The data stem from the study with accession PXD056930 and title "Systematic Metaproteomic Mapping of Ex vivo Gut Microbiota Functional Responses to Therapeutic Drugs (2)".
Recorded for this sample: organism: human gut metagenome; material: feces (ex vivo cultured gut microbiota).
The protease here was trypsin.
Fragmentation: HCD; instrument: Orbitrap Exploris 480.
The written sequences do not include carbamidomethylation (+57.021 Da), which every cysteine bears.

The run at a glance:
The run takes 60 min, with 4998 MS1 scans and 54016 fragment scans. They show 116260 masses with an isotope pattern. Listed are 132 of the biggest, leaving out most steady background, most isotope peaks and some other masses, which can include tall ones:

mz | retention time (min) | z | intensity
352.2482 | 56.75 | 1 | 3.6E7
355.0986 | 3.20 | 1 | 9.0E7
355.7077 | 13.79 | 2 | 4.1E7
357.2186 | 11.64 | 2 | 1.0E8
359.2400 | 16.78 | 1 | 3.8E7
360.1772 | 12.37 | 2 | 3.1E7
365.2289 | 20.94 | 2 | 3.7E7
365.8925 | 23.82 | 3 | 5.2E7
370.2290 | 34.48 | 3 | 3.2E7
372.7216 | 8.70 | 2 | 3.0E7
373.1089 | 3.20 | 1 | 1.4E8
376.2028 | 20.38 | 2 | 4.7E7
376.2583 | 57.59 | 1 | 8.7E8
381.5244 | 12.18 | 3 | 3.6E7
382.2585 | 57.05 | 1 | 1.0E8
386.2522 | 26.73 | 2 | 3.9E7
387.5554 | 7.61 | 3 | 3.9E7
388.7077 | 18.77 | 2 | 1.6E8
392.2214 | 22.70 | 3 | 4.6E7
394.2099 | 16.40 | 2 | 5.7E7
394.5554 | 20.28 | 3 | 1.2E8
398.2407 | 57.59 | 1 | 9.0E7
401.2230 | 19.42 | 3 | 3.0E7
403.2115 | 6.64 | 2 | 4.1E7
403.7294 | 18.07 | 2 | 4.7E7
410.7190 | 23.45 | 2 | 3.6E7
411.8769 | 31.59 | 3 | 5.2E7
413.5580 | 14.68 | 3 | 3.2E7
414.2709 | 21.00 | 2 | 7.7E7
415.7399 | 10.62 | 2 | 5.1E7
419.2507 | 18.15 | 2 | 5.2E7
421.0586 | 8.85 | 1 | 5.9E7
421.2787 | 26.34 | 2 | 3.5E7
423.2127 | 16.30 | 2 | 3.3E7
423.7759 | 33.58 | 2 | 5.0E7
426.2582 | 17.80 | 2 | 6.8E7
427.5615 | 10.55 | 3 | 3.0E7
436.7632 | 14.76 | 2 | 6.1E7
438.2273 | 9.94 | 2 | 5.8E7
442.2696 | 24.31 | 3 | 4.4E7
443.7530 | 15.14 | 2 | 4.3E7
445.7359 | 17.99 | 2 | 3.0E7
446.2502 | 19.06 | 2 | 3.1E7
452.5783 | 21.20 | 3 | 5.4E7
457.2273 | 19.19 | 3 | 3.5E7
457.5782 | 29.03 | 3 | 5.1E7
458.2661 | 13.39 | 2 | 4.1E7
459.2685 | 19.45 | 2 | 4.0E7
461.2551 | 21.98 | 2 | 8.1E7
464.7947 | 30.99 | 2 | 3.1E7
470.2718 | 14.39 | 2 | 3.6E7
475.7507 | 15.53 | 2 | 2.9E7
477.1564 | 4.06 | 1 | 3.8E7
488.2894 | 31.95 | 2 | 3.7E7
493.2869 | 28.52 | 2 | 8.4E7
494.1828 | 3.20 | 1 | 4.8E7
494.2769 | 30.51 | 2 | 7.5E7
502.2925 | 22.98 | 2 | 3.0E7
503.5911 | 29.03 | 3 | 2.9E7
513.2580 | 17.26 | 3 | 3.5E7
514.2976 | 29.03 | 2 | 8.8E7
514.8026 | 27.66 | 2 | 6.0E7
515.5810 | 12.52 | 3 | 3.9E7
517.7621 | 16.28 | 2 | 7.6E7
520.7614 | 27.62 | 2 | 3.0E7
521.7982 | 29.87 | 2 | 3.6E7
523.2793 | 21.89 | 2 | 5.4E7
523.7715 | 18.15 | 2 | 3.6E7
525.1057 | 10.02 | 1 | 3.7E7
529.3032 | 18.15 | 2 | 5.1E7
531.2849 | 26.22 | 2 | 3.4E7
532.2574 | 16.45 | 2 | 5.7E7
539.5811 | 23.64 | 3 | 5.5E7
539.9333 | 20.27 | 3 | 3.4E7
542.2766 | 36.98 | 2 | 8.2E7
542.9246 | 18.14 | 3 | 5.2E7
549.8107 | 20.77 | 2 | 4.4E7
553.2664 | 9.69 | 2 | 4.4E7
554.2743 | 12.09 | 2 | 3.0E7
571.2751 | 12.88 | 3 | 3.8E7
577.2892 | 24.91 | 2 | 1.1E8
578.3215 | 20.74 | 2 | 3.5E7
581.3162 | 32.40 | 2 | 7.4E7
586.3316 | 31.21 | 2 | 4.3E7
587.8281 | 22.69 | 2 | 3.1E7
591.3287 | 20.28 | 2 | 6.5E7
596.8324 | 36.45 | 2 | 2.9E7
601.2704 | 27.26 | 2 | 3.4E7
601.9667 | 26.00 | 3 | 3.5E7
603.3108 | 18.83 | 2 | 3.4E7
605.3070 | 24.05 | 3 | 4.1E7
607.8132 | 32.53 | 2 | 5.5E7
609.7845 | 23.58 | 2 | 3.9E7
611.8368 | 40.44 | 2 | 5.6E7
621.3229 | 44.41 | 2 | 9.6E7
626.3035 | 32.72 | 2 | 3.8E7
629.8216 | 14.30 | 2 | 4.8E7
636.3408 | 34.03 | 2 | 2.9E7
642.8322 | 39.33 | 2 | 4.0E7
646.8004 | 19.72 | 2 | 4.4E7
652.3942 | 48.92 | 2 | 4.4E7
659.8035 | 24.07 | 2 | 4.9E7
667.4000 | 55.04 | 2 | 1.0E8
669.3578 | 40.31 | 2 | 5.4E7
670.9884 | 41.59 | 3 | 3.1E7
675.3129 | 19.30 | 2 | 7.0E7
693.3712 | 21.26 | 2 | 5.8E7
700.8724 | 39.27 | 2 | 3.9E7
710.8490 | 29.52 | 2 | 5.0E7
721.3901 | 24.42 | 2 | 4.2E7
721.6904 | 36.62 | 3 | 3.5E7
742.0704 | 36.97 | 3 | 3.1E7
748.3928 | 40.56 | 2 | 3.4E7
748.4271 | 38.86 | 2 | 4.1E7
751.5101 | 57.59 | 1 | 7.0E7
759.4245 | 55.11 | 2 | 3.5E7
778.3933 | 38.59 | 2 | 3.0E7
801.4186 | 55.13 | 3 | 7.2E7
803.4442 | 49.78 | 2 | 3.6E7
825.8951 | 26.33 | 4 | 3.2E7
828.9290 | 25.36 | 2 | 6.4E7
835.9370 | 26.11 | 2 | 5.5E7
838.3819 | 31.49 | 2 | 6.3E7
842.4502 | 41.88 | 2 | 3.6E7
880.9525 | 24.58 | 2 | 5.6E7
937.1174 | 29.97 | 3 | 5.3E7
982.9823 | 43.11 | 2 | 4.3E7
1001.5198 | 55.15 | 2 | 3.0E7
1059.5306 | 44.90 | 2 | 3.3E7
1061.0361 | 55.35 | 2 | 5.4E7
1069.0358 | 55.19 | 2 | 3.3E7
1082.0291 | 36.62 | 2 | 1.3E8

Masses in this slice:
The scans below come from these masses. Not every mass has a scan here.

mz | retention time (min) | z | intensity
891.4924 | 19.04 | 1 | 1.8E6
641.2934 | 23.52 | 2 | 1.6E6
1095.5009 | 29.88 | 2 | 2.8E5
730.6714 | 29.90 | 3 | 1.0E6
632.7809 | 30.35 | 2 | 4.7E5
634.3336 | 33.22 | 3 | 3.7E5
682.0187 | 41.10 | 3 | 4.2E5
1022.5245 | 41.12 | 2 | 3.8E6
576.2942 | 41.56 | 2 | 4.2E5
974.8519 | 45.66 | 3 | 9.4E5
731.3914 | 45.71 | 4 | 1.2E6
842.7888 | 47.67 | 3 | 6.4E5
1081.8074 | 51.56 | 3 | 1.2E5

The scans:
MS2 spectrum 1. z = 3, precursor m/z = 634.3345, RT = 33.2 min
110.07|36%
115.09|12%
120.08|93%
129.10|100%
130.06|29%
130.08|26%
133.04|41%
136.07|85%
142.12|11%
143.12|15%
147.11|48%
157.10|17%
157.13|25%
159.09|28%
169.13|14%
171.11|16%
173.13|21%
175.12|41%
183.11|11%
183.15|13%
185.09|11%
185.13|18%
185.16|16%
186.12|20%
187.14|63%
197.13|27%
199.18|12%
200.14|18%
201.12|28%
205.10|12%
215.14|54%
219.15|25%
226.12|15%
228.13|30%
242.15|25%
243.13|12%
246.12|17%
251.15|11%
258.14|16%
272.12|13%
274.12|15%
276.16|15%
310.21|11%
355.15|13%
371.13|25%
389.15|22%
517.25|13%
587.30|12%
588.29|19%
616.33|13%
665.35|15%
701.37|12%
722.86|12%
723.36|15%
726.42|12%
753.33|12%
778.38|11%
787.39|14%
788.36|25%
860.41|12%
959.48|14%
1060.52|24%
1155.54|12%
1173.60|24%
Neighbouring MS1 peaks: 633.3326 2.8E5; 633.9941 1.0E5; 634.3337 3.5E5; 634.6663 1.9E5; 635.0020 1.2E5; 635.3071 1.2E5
Top candidate: LTLEN[Deamidated]GVLTVERPSDEK, 99%
Annotation:
110.07|36% (?)
115.09|12% (?)
120.08|93% (?)
129.10|100% (y1-H2O)
130.06|29% (?)
130.08|26% (y1-NH3)
133.04|41% (?)
136.07|85% (?)
142.12|11% (?)
143.12|15% (?)
147.11|48% (y1)
157.10|17% (?)
157.13|25% (?)
159.09|28% (?)
169.13|14% (?)
171.11|16% (?)
173.13|21% (?)
175.12|41% (?)
183.11|11% (?)
183.15|13% (?)
185.09|11% (?)
185.13|18% (?)
185.16|16% (?)
186.12|20% (?)
187.14|63% (a2)
197.13|27% (b2-H2O)
199.18|12% (?)
200.14|18% (?)
201.12|28% (?)
205.10|12% (?)
215.14|54% (b2)
219.15|25% (?)
226.12|15% (?)
228.13|30% (?)
242.15|25% (?)
243.13|12% (?)
246.12|17% (?)
251.15|11% (?)
258.14|16% (y2-H2O)
272.12|13% (int. N[Deamidated]GV)
274.12|15% (?)
276.16|15% (?)
310.21|11% (b3-H2O)
355.15|13% (?)
371.13|25% (?)
389.15|22% (?)
517.25|13% (?)
587.30|12% (y10 2+)
588.29|19% (?)
616.33|13% (?)
665.35|15% (y12 2+)
701.37|12% (?)
722.86|12% (y13 2+)
723.36|15% (y13 2+ iso1)
726.42|12% (?)
753.33|12% (?)
778.38|11% (y14-H2O 2+)
787.39|14% (y14 2+)
788.36|25% (?)
860.41|12% (y7)
959.48|14% (y8)
1060.52|24% (y9)
1155.54|12% (?)
1173.60|24% (y10)

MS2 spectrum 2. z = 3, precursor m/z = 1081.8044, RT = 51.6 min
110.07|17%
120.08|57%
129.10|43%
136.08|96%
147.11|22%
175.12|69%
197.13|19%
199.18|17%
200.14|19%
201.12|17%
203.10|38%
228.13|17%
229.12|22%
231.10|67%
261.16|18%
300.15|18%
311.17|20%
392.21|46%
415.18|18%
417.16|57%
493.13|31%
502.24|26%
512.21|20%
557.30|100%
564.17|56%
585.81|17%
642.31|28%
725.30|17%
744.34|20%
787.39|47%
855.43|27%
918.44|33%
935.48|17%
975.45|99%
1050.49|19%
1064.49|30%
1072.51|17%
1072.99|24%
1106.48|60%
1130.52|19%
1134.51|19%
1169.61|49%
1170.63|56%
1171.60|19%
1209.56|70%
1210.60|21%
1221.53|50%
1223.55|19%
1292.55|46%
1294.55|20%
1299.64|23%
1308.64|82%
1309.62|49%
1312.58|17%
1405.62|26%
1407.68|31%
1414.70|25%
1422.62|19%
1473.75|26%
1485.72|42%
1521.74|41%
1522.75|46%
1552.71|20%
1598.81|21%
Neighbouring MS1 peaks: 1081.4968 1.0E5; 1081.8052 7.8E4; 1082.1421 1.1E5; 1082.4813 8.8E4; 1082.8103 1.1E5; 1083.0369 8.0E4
Top candidate: TEADIADLDDEDKEMFLADMGMTEPGLDR, 90%
Annotation:
110.07|17% (?)
120.08|57% (imm. F)
129.10|43% (?)
136.08|96% (?)
147.11|22% (?)
175.12|69% (y1)
197.13|19% (?)
199.18|17% (?)
200.14|19% (?)
201.12|17% (?)
203.10|38% (a2)
228.13|17% (?)
229.12|22% (?)
231.10|67% (b2)
261.16|18% (?)
300.15|18% (?)
311.17|20% (?)
392.21|46% (?)
415.18|18% (?)
417.16|57% (b4)
493.13|31% (?)
502.24|26% (?)
512.21|20% (?)
557.30|100% (y5)
564.17|56% (?)
585.81|17% (?)
642.31|28% (?)
725.30|17% (?)
744.34|20% (?)
787.39|47% (y7)
855.43|27% (?)
918.44|33% (y8)
935.48|17% (?)
975.45|99% (y9)
1050.49|19% (?)
1064.49|30% (?)
1072.51|17% (?)
1072.99|24% (?)
1106.48|60% (y10)
1130.52|19% (?)
1134.51|19% (?)
1169.61|49% (?)
1170.63|56% (?)
1171.60|19% (?)
1209.56|70% (?)
1210.60|21% (?)
1221.53|50% (y11)
1223.55|19% (?)
1292.55|46% (y12)
1294.55|20% (?)
1299.64|23% (?)
1308.64|82% (?)
1309.62|49% (?)
1312.58|17% (?)
1405.62|26% (y13)
1407.68|31% (?)
1414.70|25% (?)
1422.62|19% (?)
1473.75|26% (?)
1485.72|42% (?)
1521.74|41% (?)
1522.75|46% (?)
1552.71|20% (y14)
1598.81|21% (?)
Probable co-eluting peptide: LGEDNINVVEGNEQFISASK [z=2] - y1 147.11, b3 300.15, y4 392.21, b6 642.31, y12 1308.64, y14 1521.74

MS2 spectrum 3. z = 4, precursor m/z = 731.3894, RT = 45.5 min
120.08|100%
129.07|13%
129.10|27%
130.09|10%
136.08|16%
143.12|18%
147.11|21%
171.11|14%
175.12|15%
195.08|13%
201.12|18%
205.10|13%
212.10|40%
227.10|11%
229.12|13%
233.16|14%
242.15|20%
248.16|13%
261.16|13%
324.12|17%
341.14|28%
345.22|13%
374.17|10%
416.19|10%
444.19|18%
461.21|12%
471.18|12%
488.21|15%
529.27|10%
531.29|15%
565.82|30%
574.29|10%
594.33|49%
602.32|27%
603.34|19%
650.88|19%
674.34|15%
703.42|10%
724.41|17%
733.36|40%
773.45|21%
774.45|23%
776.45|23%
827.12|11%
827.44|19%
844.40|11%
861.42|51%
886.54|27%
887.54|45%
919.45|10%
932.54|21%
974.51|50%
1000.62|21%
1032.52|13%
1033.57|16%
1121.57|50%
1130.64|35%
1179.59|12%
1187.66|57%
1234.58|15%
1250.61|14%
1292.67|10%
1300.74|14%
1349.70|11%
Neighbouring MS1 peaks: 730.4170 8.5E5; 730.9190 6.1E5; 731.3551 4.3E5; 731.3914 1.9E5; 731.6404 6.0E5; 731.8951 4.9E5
Top candidate: AGLSDPNRPYGSFLFLGPTGVGKTELTK, 90%
Annotation:
120.08|100% (imm. F)
129.07|13% (b2)
129.10|27% (y1-H2O)
130.09|10% (y1-NH3)
136.08|16% (imm. Y)
143.12|18% (?)
147.11|21% (y1)
171.11|14% (?)
175.12|15% (?)
195.08|13% (?)
201.12|18% (?)
205.10|13% (?)
212.10|40% (?)
227.10|11% (?)
229.12|13% (?)
233.16|14% (?)
242.15|20% (b3)
248.16|13% (y2)
261.16|13% (?)
324.12|17% (?)
341.14|28% (?)
345.22|13% (?)
374.17|10% (?)
416.19|10% (?)
444.19|18% (?)
461.21|12% (?)
471.18|12% (?)
488.21|15% (?)
529.27|10% (?)
531.29|15% (?)
565.82|30% (y11 2+)
574.29|10% (?)
594.33|49% (y12 2+)
602.32|27% (?)
603.34|19% (?)
650.88|19% (y13 2+)
674.34|15% (?)
703.42|10% (?)
724.41|17% (y14 2+)
733.36|40% (?)
773.45|21% (?)
774.45|23% (?)
776.45|23% (y7)
827.12|11% (y23 3+)
827.44|19% (y23 3+ iso1)
844.40|11% (?)
861.42|51% (?)
886.54|27% (?)
887.54|45% (?)
919.45|10% (?)
932.54|21% (y9)
974.51|50% (?)
1000.62|21% (?)
1032.52|13% (?)
1033.57|16% (?)
1121.57|50% (?)
1130.64|35% (y11)
1179.59|12% (?)
1187.66|57% (y12)
1234.58|15% (?)
1250.61|14% (?)
1292.67|10% (?)
1300.74|14% (y13)
1349.70|11% (?)

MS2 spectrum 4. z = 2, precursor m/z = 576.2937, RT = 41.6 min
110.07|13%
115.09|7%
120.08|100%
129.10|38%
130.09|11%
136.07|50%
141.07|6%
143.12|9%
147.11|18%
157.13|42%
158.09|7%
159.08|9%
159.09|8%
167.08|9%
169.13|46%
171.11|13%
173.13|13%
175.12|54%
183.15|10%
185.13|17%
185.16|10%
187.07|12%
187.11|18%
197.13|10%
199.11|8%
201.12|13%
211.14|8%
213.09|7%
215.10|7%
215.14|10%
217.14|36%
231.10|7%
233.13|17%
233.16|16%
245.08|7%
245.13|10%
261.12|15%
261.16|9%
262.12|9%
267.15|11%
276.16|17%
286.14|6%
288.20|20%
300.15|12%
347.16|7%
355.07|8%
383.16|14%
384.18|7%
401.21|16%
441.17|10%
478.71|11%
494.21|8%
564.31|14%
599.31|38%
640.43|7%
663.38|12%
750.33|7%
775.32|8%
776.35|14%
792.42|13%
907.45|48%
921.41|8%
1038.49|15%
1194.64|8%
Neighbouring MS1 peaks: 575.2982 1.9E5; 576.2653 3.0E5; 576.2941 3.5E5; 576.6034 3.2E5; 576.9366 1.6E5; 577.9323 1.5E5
Top candidate: LMDEVFELR, 99%
Annotation:
110.07|13% (?)
115.09|7% (?)
120.08|100% (imm. F)
129.10|38% (?)
130.09|11% (?)
136.07|50% (?)
141.07|6% (?)
143.12|9% (?)
147.11|18% (?)
157.13|42% (?)
158.09|7% (y1-NH3)
159.08|9% (?)
159.09|8% (?)
167.08|9% (?)
169.13|46% (?)
171.11|13% (?)
173.13|13% (?)
175.12|54% (y1)
183.15|10% (?)
185.13|17% (?)
185.16|10% (?)
187.07|12% (?)
187.11|18% (?)
197.13|10% (?)
199.11|8% (?)
201.12|13% (?)
211.14|8% (?)
213.09|7% (?)
215.10|7% (?)
215.14|10% (?)
217.14|36% (a2)
231.10|7% (?)
233.13|17% (?)
233.16|16% (?)
245.08|7% (?)
245.13|10% (b2)
261.12|15% (?)
261.16|9% (?)
262.12|9% (?)
267.15|11% (?)
276.16|17% (?)
286.14|6% (?)
288.20|20% (y2)
300.15|12% (?)
347.16|7% (?)
355.07|8% (?)
383.16|14% (?)
384.18|7% (?)
401.21|16% (?)
441.17|10% (?)
478.71|11% (?)
494.21|8% (?)
564.31|14% (y4)
599.31|38% (?)
640.43|7% (?)
663.38|12% (y5)
750.33|7% (?)
775.32|8% (?)
776.35|14% (?)
792.42|13% (y6)
907.45|48% (y7)
921.41|8% (?)
1038.49|15% (y8)
1194.64|8% (?)

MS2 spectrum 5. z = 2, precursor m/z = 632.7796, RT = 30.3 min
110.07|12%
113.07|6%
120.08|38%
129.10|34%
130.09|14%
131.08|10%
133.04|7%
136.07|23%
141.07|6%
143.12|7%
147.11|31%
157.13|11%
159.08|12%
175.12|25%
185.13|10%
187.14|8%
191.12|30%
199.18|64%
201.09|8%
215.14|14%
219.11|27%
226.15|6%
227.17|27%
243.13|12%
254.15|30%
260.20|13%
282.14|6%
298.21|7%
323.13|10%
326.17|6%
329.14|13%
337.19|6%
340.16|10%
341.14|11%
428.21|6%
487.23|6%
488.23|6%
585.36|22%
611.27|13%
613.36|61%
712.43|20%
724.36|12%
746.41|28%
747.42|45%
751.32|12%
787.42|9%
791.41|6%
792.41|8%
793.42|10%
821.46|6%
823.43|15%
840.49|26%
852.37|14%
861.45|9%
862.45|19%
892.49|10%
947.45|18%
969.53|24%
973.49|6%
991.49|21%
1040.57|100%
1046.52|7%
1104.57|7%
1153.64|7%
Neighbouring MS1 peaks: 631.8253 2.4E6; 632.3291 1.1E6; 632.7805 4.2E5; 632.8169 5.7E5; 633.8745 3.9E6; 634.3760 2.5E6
Top candidate: [Gln->pyro-Glu]-QGIMTTCDDLK, 90%
Annotation:
110.07|12% (?)
113.07|6% (?)
120.08|38% (?)
129.10|34% (y1-H2O)
130.09|14% (y1-NH3)
131.08|10% (?)
133.04|7% (imm. C(cam))
136.07|23% (?)
141.07|6% (a2)
143.12|7% (?)
147.11|31% (y1)
157.13|11% (?)
159.08|12% (?)
175.12|25% (?)
185.13|10% (?)
187.14|8% (?)
191.12|30% (?)
199.18|64% (?)
201.09|8% (?)
215.14|14% (?)
219.11|27% (?)
226.15|6% (?)
227.17|27% (?)
243.13|12% (?)
254.15|30% (a3)
260.20|13% (y2)
282.14|6% (b3)
298.21|7% (?)
323.13|10% (?)
326.17|6% (?)
329.14|13% (?)
337.19|6% (?)
340.16|10% (?)
341.14|11% (?)
428.21|6% (?)
487.23|6% (?)
488.23|6% (?)
585.36|22% (?)
611.27|13% (?)
613.36|61% (?)
712.43|20% (?)
724.36|12% (?)
746.41|28% (?)
747.42|45% (?)
751.32|12% (y6)
787.42|9% (?)
791.41|6% (?)
792.41|8% (?)
793.42|10% (?)
821.46|6% (?)
823.43|15% (?)
840.49|26% (?)
852.37|14% (y7)
861.45|9% (?)
862.45|19% (?)
892.49|10% (?)
947.45|18% (?)
969.53|24% (?)
973.49|6% (?)
991.49|21% (?)
1040.57|100% (?)
1046.52|7% (?)
1104.57|7% (?)
1153.64|7% (?)

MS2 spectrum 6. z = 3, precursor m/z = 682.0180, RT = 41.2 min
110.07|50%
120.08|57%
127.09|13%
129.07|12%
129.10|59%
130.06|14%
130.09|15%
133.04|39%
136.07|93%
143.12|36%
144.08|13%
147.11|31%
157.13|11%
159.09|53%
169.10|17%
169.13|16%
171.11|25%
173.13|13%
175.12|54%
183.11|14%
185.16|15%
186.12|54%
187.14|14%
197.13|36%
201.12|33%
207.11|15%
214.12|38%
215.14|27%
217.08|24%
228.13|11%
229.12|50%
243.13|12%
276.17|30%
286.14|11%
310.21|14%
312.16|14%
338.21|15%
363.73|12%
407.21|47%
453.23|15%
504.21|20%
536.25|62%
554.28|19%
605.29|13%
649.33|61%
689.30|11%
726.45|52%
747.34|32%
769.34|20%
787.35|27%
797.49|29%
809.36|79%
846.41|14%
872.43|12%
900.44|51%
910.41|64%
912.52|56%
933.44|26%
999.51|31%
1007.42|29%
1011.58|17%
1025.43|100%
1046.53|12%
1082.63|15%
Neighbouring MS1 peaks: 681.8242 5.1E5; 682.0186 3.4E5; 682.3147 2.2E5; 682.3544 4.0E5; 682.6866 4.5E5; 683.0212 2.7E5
Top candidate: NVTTGDTLCAVDAPVILER, 90%
Annotation:
110.07|50% (?)
120.08|57% (?)
127.09|13% (?)
129.07|12% (?)
129.10|59% (?)
130.06|14% (?)
130.09|15% (?)
133.04|39% (imm. C(cam))
136.07|93% (?)
143.12|36% (?)
144.08|13% (?)
147.11|31% (?)
157.13|11% (?)
159.09|53% (?)
169.10|17% (?)
169.13|16% (?)
171.11|25% (?)
173.13|13% (?)
175.12|54% (y1)
183.11|14% (?)
185.16|15% (?)
186.12|54% (a2)
187.14|14% (?)
197.13|36% (?)
201.12|33% (?)
207.11|15% (?)
214.12|38% (b2)
215.14|27% (?)
217.08|24% (?)
228.13|11% (?)
229.12|50% (?)
243.13|12% (?)
276.17|30% (?)
286.14|11% (?)
310.21|14% (?)
312.16|14% (?)
338.21|15% (?)
363.73|12% (y6 2+)
407.21|47% (?)
453.23|15% (?)
504.21|20% (?)
536.25|62% (?)
554.28|19% (?)
605.29|13% (?)
649.33|61% (?)
689.30|11% (b7)
726.45|52% (y6)
747.34|32% (?)
769.34|20% (?)
787.35|27% (?)
797.49|29% (y7)
809.36|79% (?)
846.41|14% (?)
872.43|12% (?)
900.44|51% (?)
910.41|64% (?)
912.52|56% (?)
933.44|26% (?)
999.51|31% (?)
1007.42|29% (?)
1011.58|17% (y9)
1025.43|100% (?)
1046.53|12% (?)
1082.63|15% (y10)
Probable co-eluting peptide: DRVEDATLVLSVGDEVEAK [z=3] - y1 147.11, y7 747.34, b7 787.35, b8 900.44, y9 933.44, b9 999.51, y10 1046.53

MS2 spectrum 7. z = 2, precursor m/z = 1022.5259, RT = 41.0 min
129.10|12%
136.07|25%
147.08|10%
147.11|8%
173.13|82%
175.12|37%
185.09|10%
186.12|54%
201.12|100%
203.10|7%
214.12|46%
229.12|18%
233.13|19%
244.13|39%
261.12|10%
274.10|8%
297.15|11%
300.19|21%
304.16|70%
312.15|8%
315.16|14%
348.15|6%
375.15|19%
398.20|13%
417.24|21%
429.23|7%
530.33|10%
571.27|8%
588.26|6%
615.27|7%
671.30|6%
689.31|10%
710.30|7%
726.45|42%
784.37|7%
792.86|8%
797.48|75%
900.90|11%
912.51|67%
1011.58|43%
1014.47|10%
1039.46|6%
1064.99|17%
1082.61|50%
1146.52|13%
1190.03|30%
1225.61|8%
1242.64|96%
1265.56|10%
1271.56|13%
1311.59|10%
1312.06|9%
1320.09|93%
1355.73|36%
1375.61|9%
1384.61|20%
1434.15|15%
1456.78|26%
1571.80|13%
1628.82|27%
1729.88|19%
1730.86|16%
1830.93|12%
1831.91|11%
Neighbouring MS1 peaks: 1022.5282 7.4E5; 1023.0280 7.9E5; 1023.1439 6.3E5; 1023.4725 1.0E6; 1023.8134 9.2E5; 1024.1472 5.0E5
Same neutral mass as scan 6, in a different charge state and at about the same time. The peaks in common include that scan's b2, b7, y1, y6, y7, y9 and y10.
Top candidate: NVTTGDTLCAVDAPVILER, 99%
Annotation:
129.10|12% (?)
136.07|25% (?)
147.08|10% (?)
147.11|8% (?)
173.13|82% (int. VT-CO)
175.12|37% (y1)
185.09|10% (int. TT-H2O)
186.12|54% (a2)
201.12|100% (int. VT)
203.10|7% (int. TT)
214.12|46% (b2)
229.12|18% (?)
233.13|19% (?)
244.13|39% (?)
261.12|10% (?)
274.10|8% (int. TGD)
297.15|11% (b3-H2O)
300.19|21% (?)
304.16|70% (y2)
312.15|8% (?)
315.16|14% (b3)
348.15|6% (?)
375.15|19% (int. TTGD)
398.20|13% (b4-H2O)
417.24|21% (y3)
429.23|7% (?)
530.33|10% (y4)
571.27|8% (?)
588.26|6% (b6)
615.27|7% (?)
671.30|6% (b7-H2O)
689.31|10% (b7)
710.30|7% (?)
726.45|42% (y6)
784.37|7% (?)
792.86|8% (?)
797.48|75% (y7)
900.90|11% (?)
912.51|67% (y8)
1011.58|43% (y9)
1014.47|10% (?)
1039.46|6% (?)
1064.99|17% (?)
1082.61|50% (y10)
1146.52|13% (?)
1190.03|30% (?)
1225.61|8% (y11-NH3)
1242.64|96% (y11)
1265.56|10% (?)
1271.56|13% (?)
1311.59|10% (?)
1312.06|9% (?)
1320.09|93% (?)
1355.73|36% (y12)
1375.61|9% (?)
1384.61|20% (?)
1434.15|15% (?)
1456.78|26% (y13)
1571.80|13% (y14)
1628.82|27% (y15)
1729.88|19% (y16)
1730.86|16% (?)
1830.93|12% (y17)
1831.91|11% (?)

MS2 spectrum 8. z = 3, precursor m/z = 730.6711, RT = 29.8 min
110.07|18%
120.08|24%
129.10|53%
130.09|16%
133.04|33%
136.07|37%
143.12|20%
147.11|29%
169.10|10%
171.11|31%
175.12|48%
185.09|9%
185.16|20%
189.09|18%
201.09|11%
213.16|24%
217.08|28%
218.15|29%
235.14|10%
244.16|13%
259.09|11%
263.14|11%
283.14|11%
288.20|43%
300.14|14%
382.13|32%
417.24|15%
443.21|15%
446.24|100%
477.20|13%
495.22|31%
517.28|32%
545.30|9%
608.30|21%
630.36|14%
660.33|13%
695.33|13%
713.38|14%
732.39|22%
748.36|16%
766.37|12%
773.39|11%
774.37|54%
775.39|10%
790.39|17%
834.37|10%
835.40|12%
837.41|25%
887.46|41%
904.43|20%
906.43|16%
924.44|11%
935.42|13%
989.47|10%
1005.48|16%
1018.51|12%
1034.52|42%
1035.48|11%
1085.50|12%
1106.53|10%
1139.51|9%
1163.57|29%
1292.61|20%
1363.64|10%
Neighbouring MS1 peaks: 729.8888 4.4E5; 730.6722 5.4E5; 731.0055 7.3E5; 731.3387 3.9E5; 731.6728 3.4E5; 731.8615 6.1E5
Top candidate: EDHIISAASCTTNCLAPMAK, 99%
Annotation:
110.07|18% (imm. H)
120.08|24% (?)
129.10|53% (y1-H2O)
130.09|16% (y1-NH3)
133.04|33% (imm. C(cam))
136.07|37% (?)
143.12|20% (?)
147.11|29% (y1)
169.10|10% (?)
171.11|31% (?)
175.12|48% (?)
185.09|9% (?)
185.16|20% (?)
189.09|18% (?)
201.09|11% (?)
213.16|24% (?)
217.08|28% (a2)
218.15|29% (y2)
235.14|10% (?)
244.16|13% (?)
259.09|11% (?)
263.14|11% (?)
283.14|11% (?)
288.20|43% (?)
300.14|14% (?)
382.13|32% (b3)
417.24|15% (?)
443.21|15% (?)
446.24|100% (y4)
477.20|13% (?)
495.22|31% (b4)
517.28|32% (y5)
545.30|9% (?)
608.30|21% (b5)
630.36|14% (y6)
660.33|13% (?)
695.33|13% (b6)
713.38|14% (?)
732.39|22% (?)
748.36|16% (b7-H2O)
766.37|12% (b7)
773.39|11% (?)
774.37|54% (?)
775.39|10% (?)
790.39|17% (y7)
834.37|10% (?)
835.40|12% (?)
837.41|25% (b8)
887.46|41% (?)
904.43|20% (y8)
906.43|16% (b9-H2O)
924.44|11% (b9)
935.42|13% (?)
989.47|10% (?)
1005.48|16% (y9)
1018.51|12% (?)
1034.52|42% (?)
1035.48|11% (?)
1085.50|12% (?)
1106.53|10% (y10)
1139.51|9% (?)
1163.57|29% (?)
1292.61|20% (?)
1363.64|10% (?)

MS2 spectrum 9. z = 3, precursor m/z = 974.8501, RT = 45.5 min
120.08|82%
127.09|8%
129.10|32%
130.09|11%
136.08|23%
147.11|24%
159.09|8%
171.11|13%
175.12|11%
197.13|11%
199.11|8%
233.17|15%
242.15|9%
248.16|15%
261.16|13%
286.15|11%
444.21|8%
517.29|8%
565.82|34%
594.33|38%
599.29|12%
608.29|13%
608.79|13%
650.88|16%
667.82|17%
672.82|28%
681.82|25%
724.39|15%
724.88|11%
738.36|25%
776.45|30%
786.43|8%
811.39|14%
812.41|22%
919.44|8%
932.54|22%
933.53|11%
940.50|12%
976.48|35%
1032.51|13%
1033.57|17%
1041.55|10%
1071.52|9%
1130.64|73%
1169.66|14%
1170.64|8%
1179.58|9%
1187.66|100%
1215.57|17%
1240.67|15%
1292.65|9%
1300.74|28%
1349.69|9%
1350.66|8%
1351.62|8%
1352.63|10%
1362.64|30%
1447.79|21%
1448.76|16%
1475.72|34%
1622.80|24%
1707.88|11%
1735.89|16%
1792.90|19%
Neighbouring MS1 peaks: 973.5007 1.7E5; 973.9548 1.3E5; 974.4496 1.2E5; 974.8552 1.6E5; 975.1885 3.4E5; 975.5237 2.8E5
The same neutral mass as scan 3, at another charge and at about the same time. Recurring here: that scan's y7, y9, y11, y11 2+, y12, y12 2+, y13 and y13 2+.
Top candidate: AGLSDPNRPYGSFLFLGPTGVGKTELTK, 99%
Annotation:
120.08|82% (imm. F)
127.09|8% (?)
129.10|32% (y1-H2O)
130.09|11% (y1-NH3)
136.08|23% (imm. Y)
147.11|24% (y1)
159.09|8% (?)
171.11|13% (int. GL)
175.12|11% (?)
197.13|11% (?)
199.11|8% (int. PT)
233.17|15% (int. FL-CO)
242.15|9% (b3)
248.16|15% (y2)
261.16|13% (int. FL)
286.15|11% (?)
444.21|8% (b5)
517.29|8% (y10 2+)
565.82|34% (y11 2+)
594.33|38% (y12 2+)
599.29|12% (b12-H2O 2+)
608.29|13% (b12 2+)
608.79|13% (?)
650.88|16% (y13 2+)
667.82|17% (?)
672.82|28% (b13-H2O 2+)
681.82|25% (b13 2+)
724.39|15% (?)
724.88|11% (?)
738.36|25% (b14 2+)
776.45|30% (y7)
786.43|8% (?)
811.39|14% (b8)
812.41|22% (?)
919.44|8% (?)
932.54|22% (y9)
933.53|11% (?)
940.50|12% (?)
976.48|35% (?)
1032.51|13% (?)
1033.57|17% (y10)
1041.55|10% (?)
1071.52|9% (b10)
1130.64|73% (y11)
1169.66|14% (y12-H2O)
1170.64|8% (y12-NH3)
1179.58|9% (?)
1187.66|100% (y12)
1215.57|17% (b12)
1240.67|15% (?)
1292.65|9% (?)
1300.74|28% (y13)
1349.69|9% (?)
1350.66|8% (?)
1351.62|8% (?)
1352.63|10% (?)
1362.64|30% (b13)
1447.79|21% (?)
1448.76|16% (?)
1475.72|34% (b14)
1622.80|24% (b15)
1707.88|11% (a16)
1735.89|16% (b16)
1792.90|19% (b17)

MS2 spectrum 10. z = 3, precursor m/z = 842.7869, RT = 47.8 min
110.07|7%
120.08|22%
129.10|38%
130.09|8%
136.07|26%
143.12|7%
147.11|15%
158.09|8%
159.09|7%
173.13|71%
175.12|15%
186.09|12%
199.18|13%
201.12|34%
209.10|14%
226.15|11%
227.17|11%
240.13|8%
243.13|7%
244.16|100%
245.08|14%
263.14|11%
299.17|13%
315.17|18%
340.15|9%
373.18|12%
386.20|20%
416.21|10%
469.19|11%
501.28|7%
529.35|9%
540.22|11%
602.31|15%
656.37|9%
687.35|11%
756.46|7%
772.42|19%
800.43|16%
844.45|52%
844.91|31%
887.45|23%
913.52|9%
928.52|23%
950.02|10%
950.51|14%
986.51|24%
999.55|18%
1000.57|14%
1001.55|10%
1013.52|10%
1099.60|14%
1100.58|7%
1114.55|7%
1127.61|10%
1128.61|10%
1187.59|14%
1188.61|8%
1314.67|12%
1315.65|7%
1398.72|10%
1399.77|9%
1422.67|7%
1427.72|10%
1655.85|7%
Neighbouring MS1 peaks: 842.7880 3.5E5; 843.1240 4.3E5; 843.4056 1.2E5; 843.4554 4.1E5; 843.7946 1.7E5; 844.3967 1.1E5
Top candidate: TVNALEPFQKGEIIVDGISVGDPK, 99%
Annotation:
110.07|7% (?)
120.08|22% (imm. F)
129.10|38% (y1-H2O)
130.09|8% (y1-NH3)
136.07|26% (?)
143.12|7% (?)
147.11|15% (y1)
158.09|8% (int. NA-CO)
159.09|7% (?)
173.13|71% (a2)
175.12|15% (?)
186.09|12% (int. NA)
199.18|13% (int. II-CO)
201.12|34% (b2)
209.10|14% (?)
226.15|11% (y2-H2O)
227.17|11% (int. II)
240.13|8% (?)
243.13|7% (int. LE)
244.16|100% (y2)
245.08|14% (?)
263.14|11% (?)
299.17|13% (int. NAL)
315.17|18% (b3)
340.15|9% (?)
373.18|12% (?)
386.20|20% (b4)
416.21|10% (y4)
469.19|11% (?)
501.28|7% (int. PFQK)
529.35|9% (?)
540.22|11% (?)
602.31|15% (y6)
656.37|9% (?)
687.35|11% (?)
756.46|7% (?)
772.42|19% (y8)
800.43|16% (?)
844.45|52% (?)
844.91|31% (?)
887.45|23% (y9)
913.52|9% (?)
928.52|23% (?)
950.02|10% (y18 2+)
950.51|14% (y18 2+ iso1)
986.51|24% (y10)
999.55|18% (?)
1000.57|14% (?)
1001.55|10% (?)
1013.52|10% (?)
1099.60|14% (y11)
1100.58|7% (?)
1114.55|7% (?)
1127.61|10% (?)
1128.61|10% (b10)
1187.59|14% (?)
1188.61|8% (?)
1314.67|12% (b12)
1315.65|7% (?)
1398.72|10% (?)
1399.77|9% (?)
1422.67|7% (?)
1427.72|10% (?)
1655.85|7% (?)

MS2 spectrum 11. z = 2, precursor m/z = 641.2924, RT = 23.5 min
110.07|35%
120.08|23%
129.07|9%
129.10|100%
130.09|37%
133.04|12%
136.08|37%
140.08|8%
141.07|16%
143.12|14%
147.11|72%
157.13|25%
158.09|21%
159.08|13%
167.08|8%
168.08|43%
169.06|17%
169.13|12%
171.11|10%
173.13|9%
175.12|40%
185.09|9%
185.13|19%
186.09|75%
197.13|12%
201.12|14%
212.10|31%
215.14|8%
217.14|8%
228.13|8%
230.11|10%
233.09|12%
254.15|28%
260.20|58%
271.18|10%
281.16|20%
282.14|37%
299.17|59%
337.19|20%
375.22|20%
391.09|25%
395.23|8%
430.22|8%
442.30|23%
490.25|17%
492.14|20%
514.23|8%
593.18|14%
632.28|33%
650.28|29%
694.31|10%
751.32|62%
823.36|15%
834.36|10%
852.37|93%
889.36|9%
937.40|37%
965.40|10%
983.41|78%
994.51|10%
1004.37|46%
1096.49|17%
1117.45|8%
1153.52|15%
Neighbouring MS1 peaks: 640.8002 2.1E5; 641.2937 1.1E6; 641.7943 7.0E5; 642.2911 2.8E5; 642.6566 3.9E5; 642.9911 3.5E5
Against scan 5, this peptide measures about 17.03 Da heavier. The peaks in common include scan 5's y1, y2, y6 and y7. Shifted by that mass: that scan's b3 to 299.17.
Top candidate: QGIMTTCDDLK, 99%
Annotation:
110.07|35% (?)
120.08|23% (?)
129.07|9% (?)
129.10|100% (y1-H2O)
130.09|37% (y1-NH3)
133.04|12% (imm. C(cam))
136.08|37% (?)
140.08|8% (?)
141.07|16% (?)
143.12|14% (int. GI-CO)
147.11|72% (y1)
157.13|25% (?)
158.09|21% (a2)
159.08|13% (?)
167.08|8% (?)
168.08|43% (b2-H2O)
169.06|17% (b2-NH3)
169.13|12% (?)
171.11|10% (int. GI)
173.13|9% (?)
175.12|40% (?)
185.09|9% (?)
185.13|19% (?)
186.09|75% (b2)
197.13|12% (?)
201.12|14% (?)
212.10|31% (?)
215.14|8% (?)
217.14|8% (?)
228.13|8% (?)
230.11|10% (?)
233.09|12% (int. MT)
254.15|28% (?)
260.20|58% (y2)
271.18|10% (a3)
281.16|20% (b3-H2O)
282.14|37% (b3-NH3)
299.17|59% (b3)
337.19|20% (?)
375.22|20% (y3)
391.09|25% (int. CDD)
395.23|8% (?)
430.22|8% (?)
442.30|23% (?)
490.25|17% (y4)
492.14|20% (int. TCDD)
514.23|8% (b5-NH3)
593.18|14% (?)
632.28|33% (precursor-H2O 2+)
650.28|29% (y5)
694.31|10% (?)
751.32|62% (y6)
823.36|15% (?)
834.36|10% (y7-H2O)
852.37|93% (y7)
889.36|9% (b8-H2O)
937.40|37% (?)
965.40|10% (y8-H2O)
983.41|78% (y8)
994.51|10% (?)
1004.37|46% (b9-H2O)
1096.49|17% (y9)
1117.45|8% (b10-H2O)
1153.52|15% (y10)

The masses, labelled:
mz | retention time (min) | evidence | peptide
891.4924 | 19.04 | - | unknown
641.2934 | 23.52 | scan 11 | QGIMTTCDDLK
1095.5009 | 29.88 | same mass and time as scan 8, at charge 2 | EDHIISAASCTTNCLAPMAK
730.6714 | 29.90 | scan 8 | EDHIISAASCTTNCLAPMAK
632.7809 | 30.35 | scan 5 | [Gln->pyro-Glu]-QGIMTTCDDLK
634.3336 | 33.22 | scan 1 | LTLEN[Deamidated]GVLTVERPSDEK
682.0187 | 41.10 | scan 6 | NVTTGDTLCAVDAPVILER
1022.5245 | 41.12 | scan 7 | NVTTGDTLCAVDAPVILER
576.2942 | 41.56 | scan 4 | LMDEVFELR
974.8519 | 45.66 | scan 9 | AGLSDPNRPYGSFLFLGPTGVGKTELTK
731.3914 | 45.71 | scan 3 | AGLSDPNRPYGSFLFLGPTGVGKTELTK
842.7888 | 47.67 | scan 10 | TVNALEPFQKGEIIVDGISVGDPK
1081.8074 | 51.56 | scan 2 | TEADIADLDDEDKEMFLADMGMTEPGLDR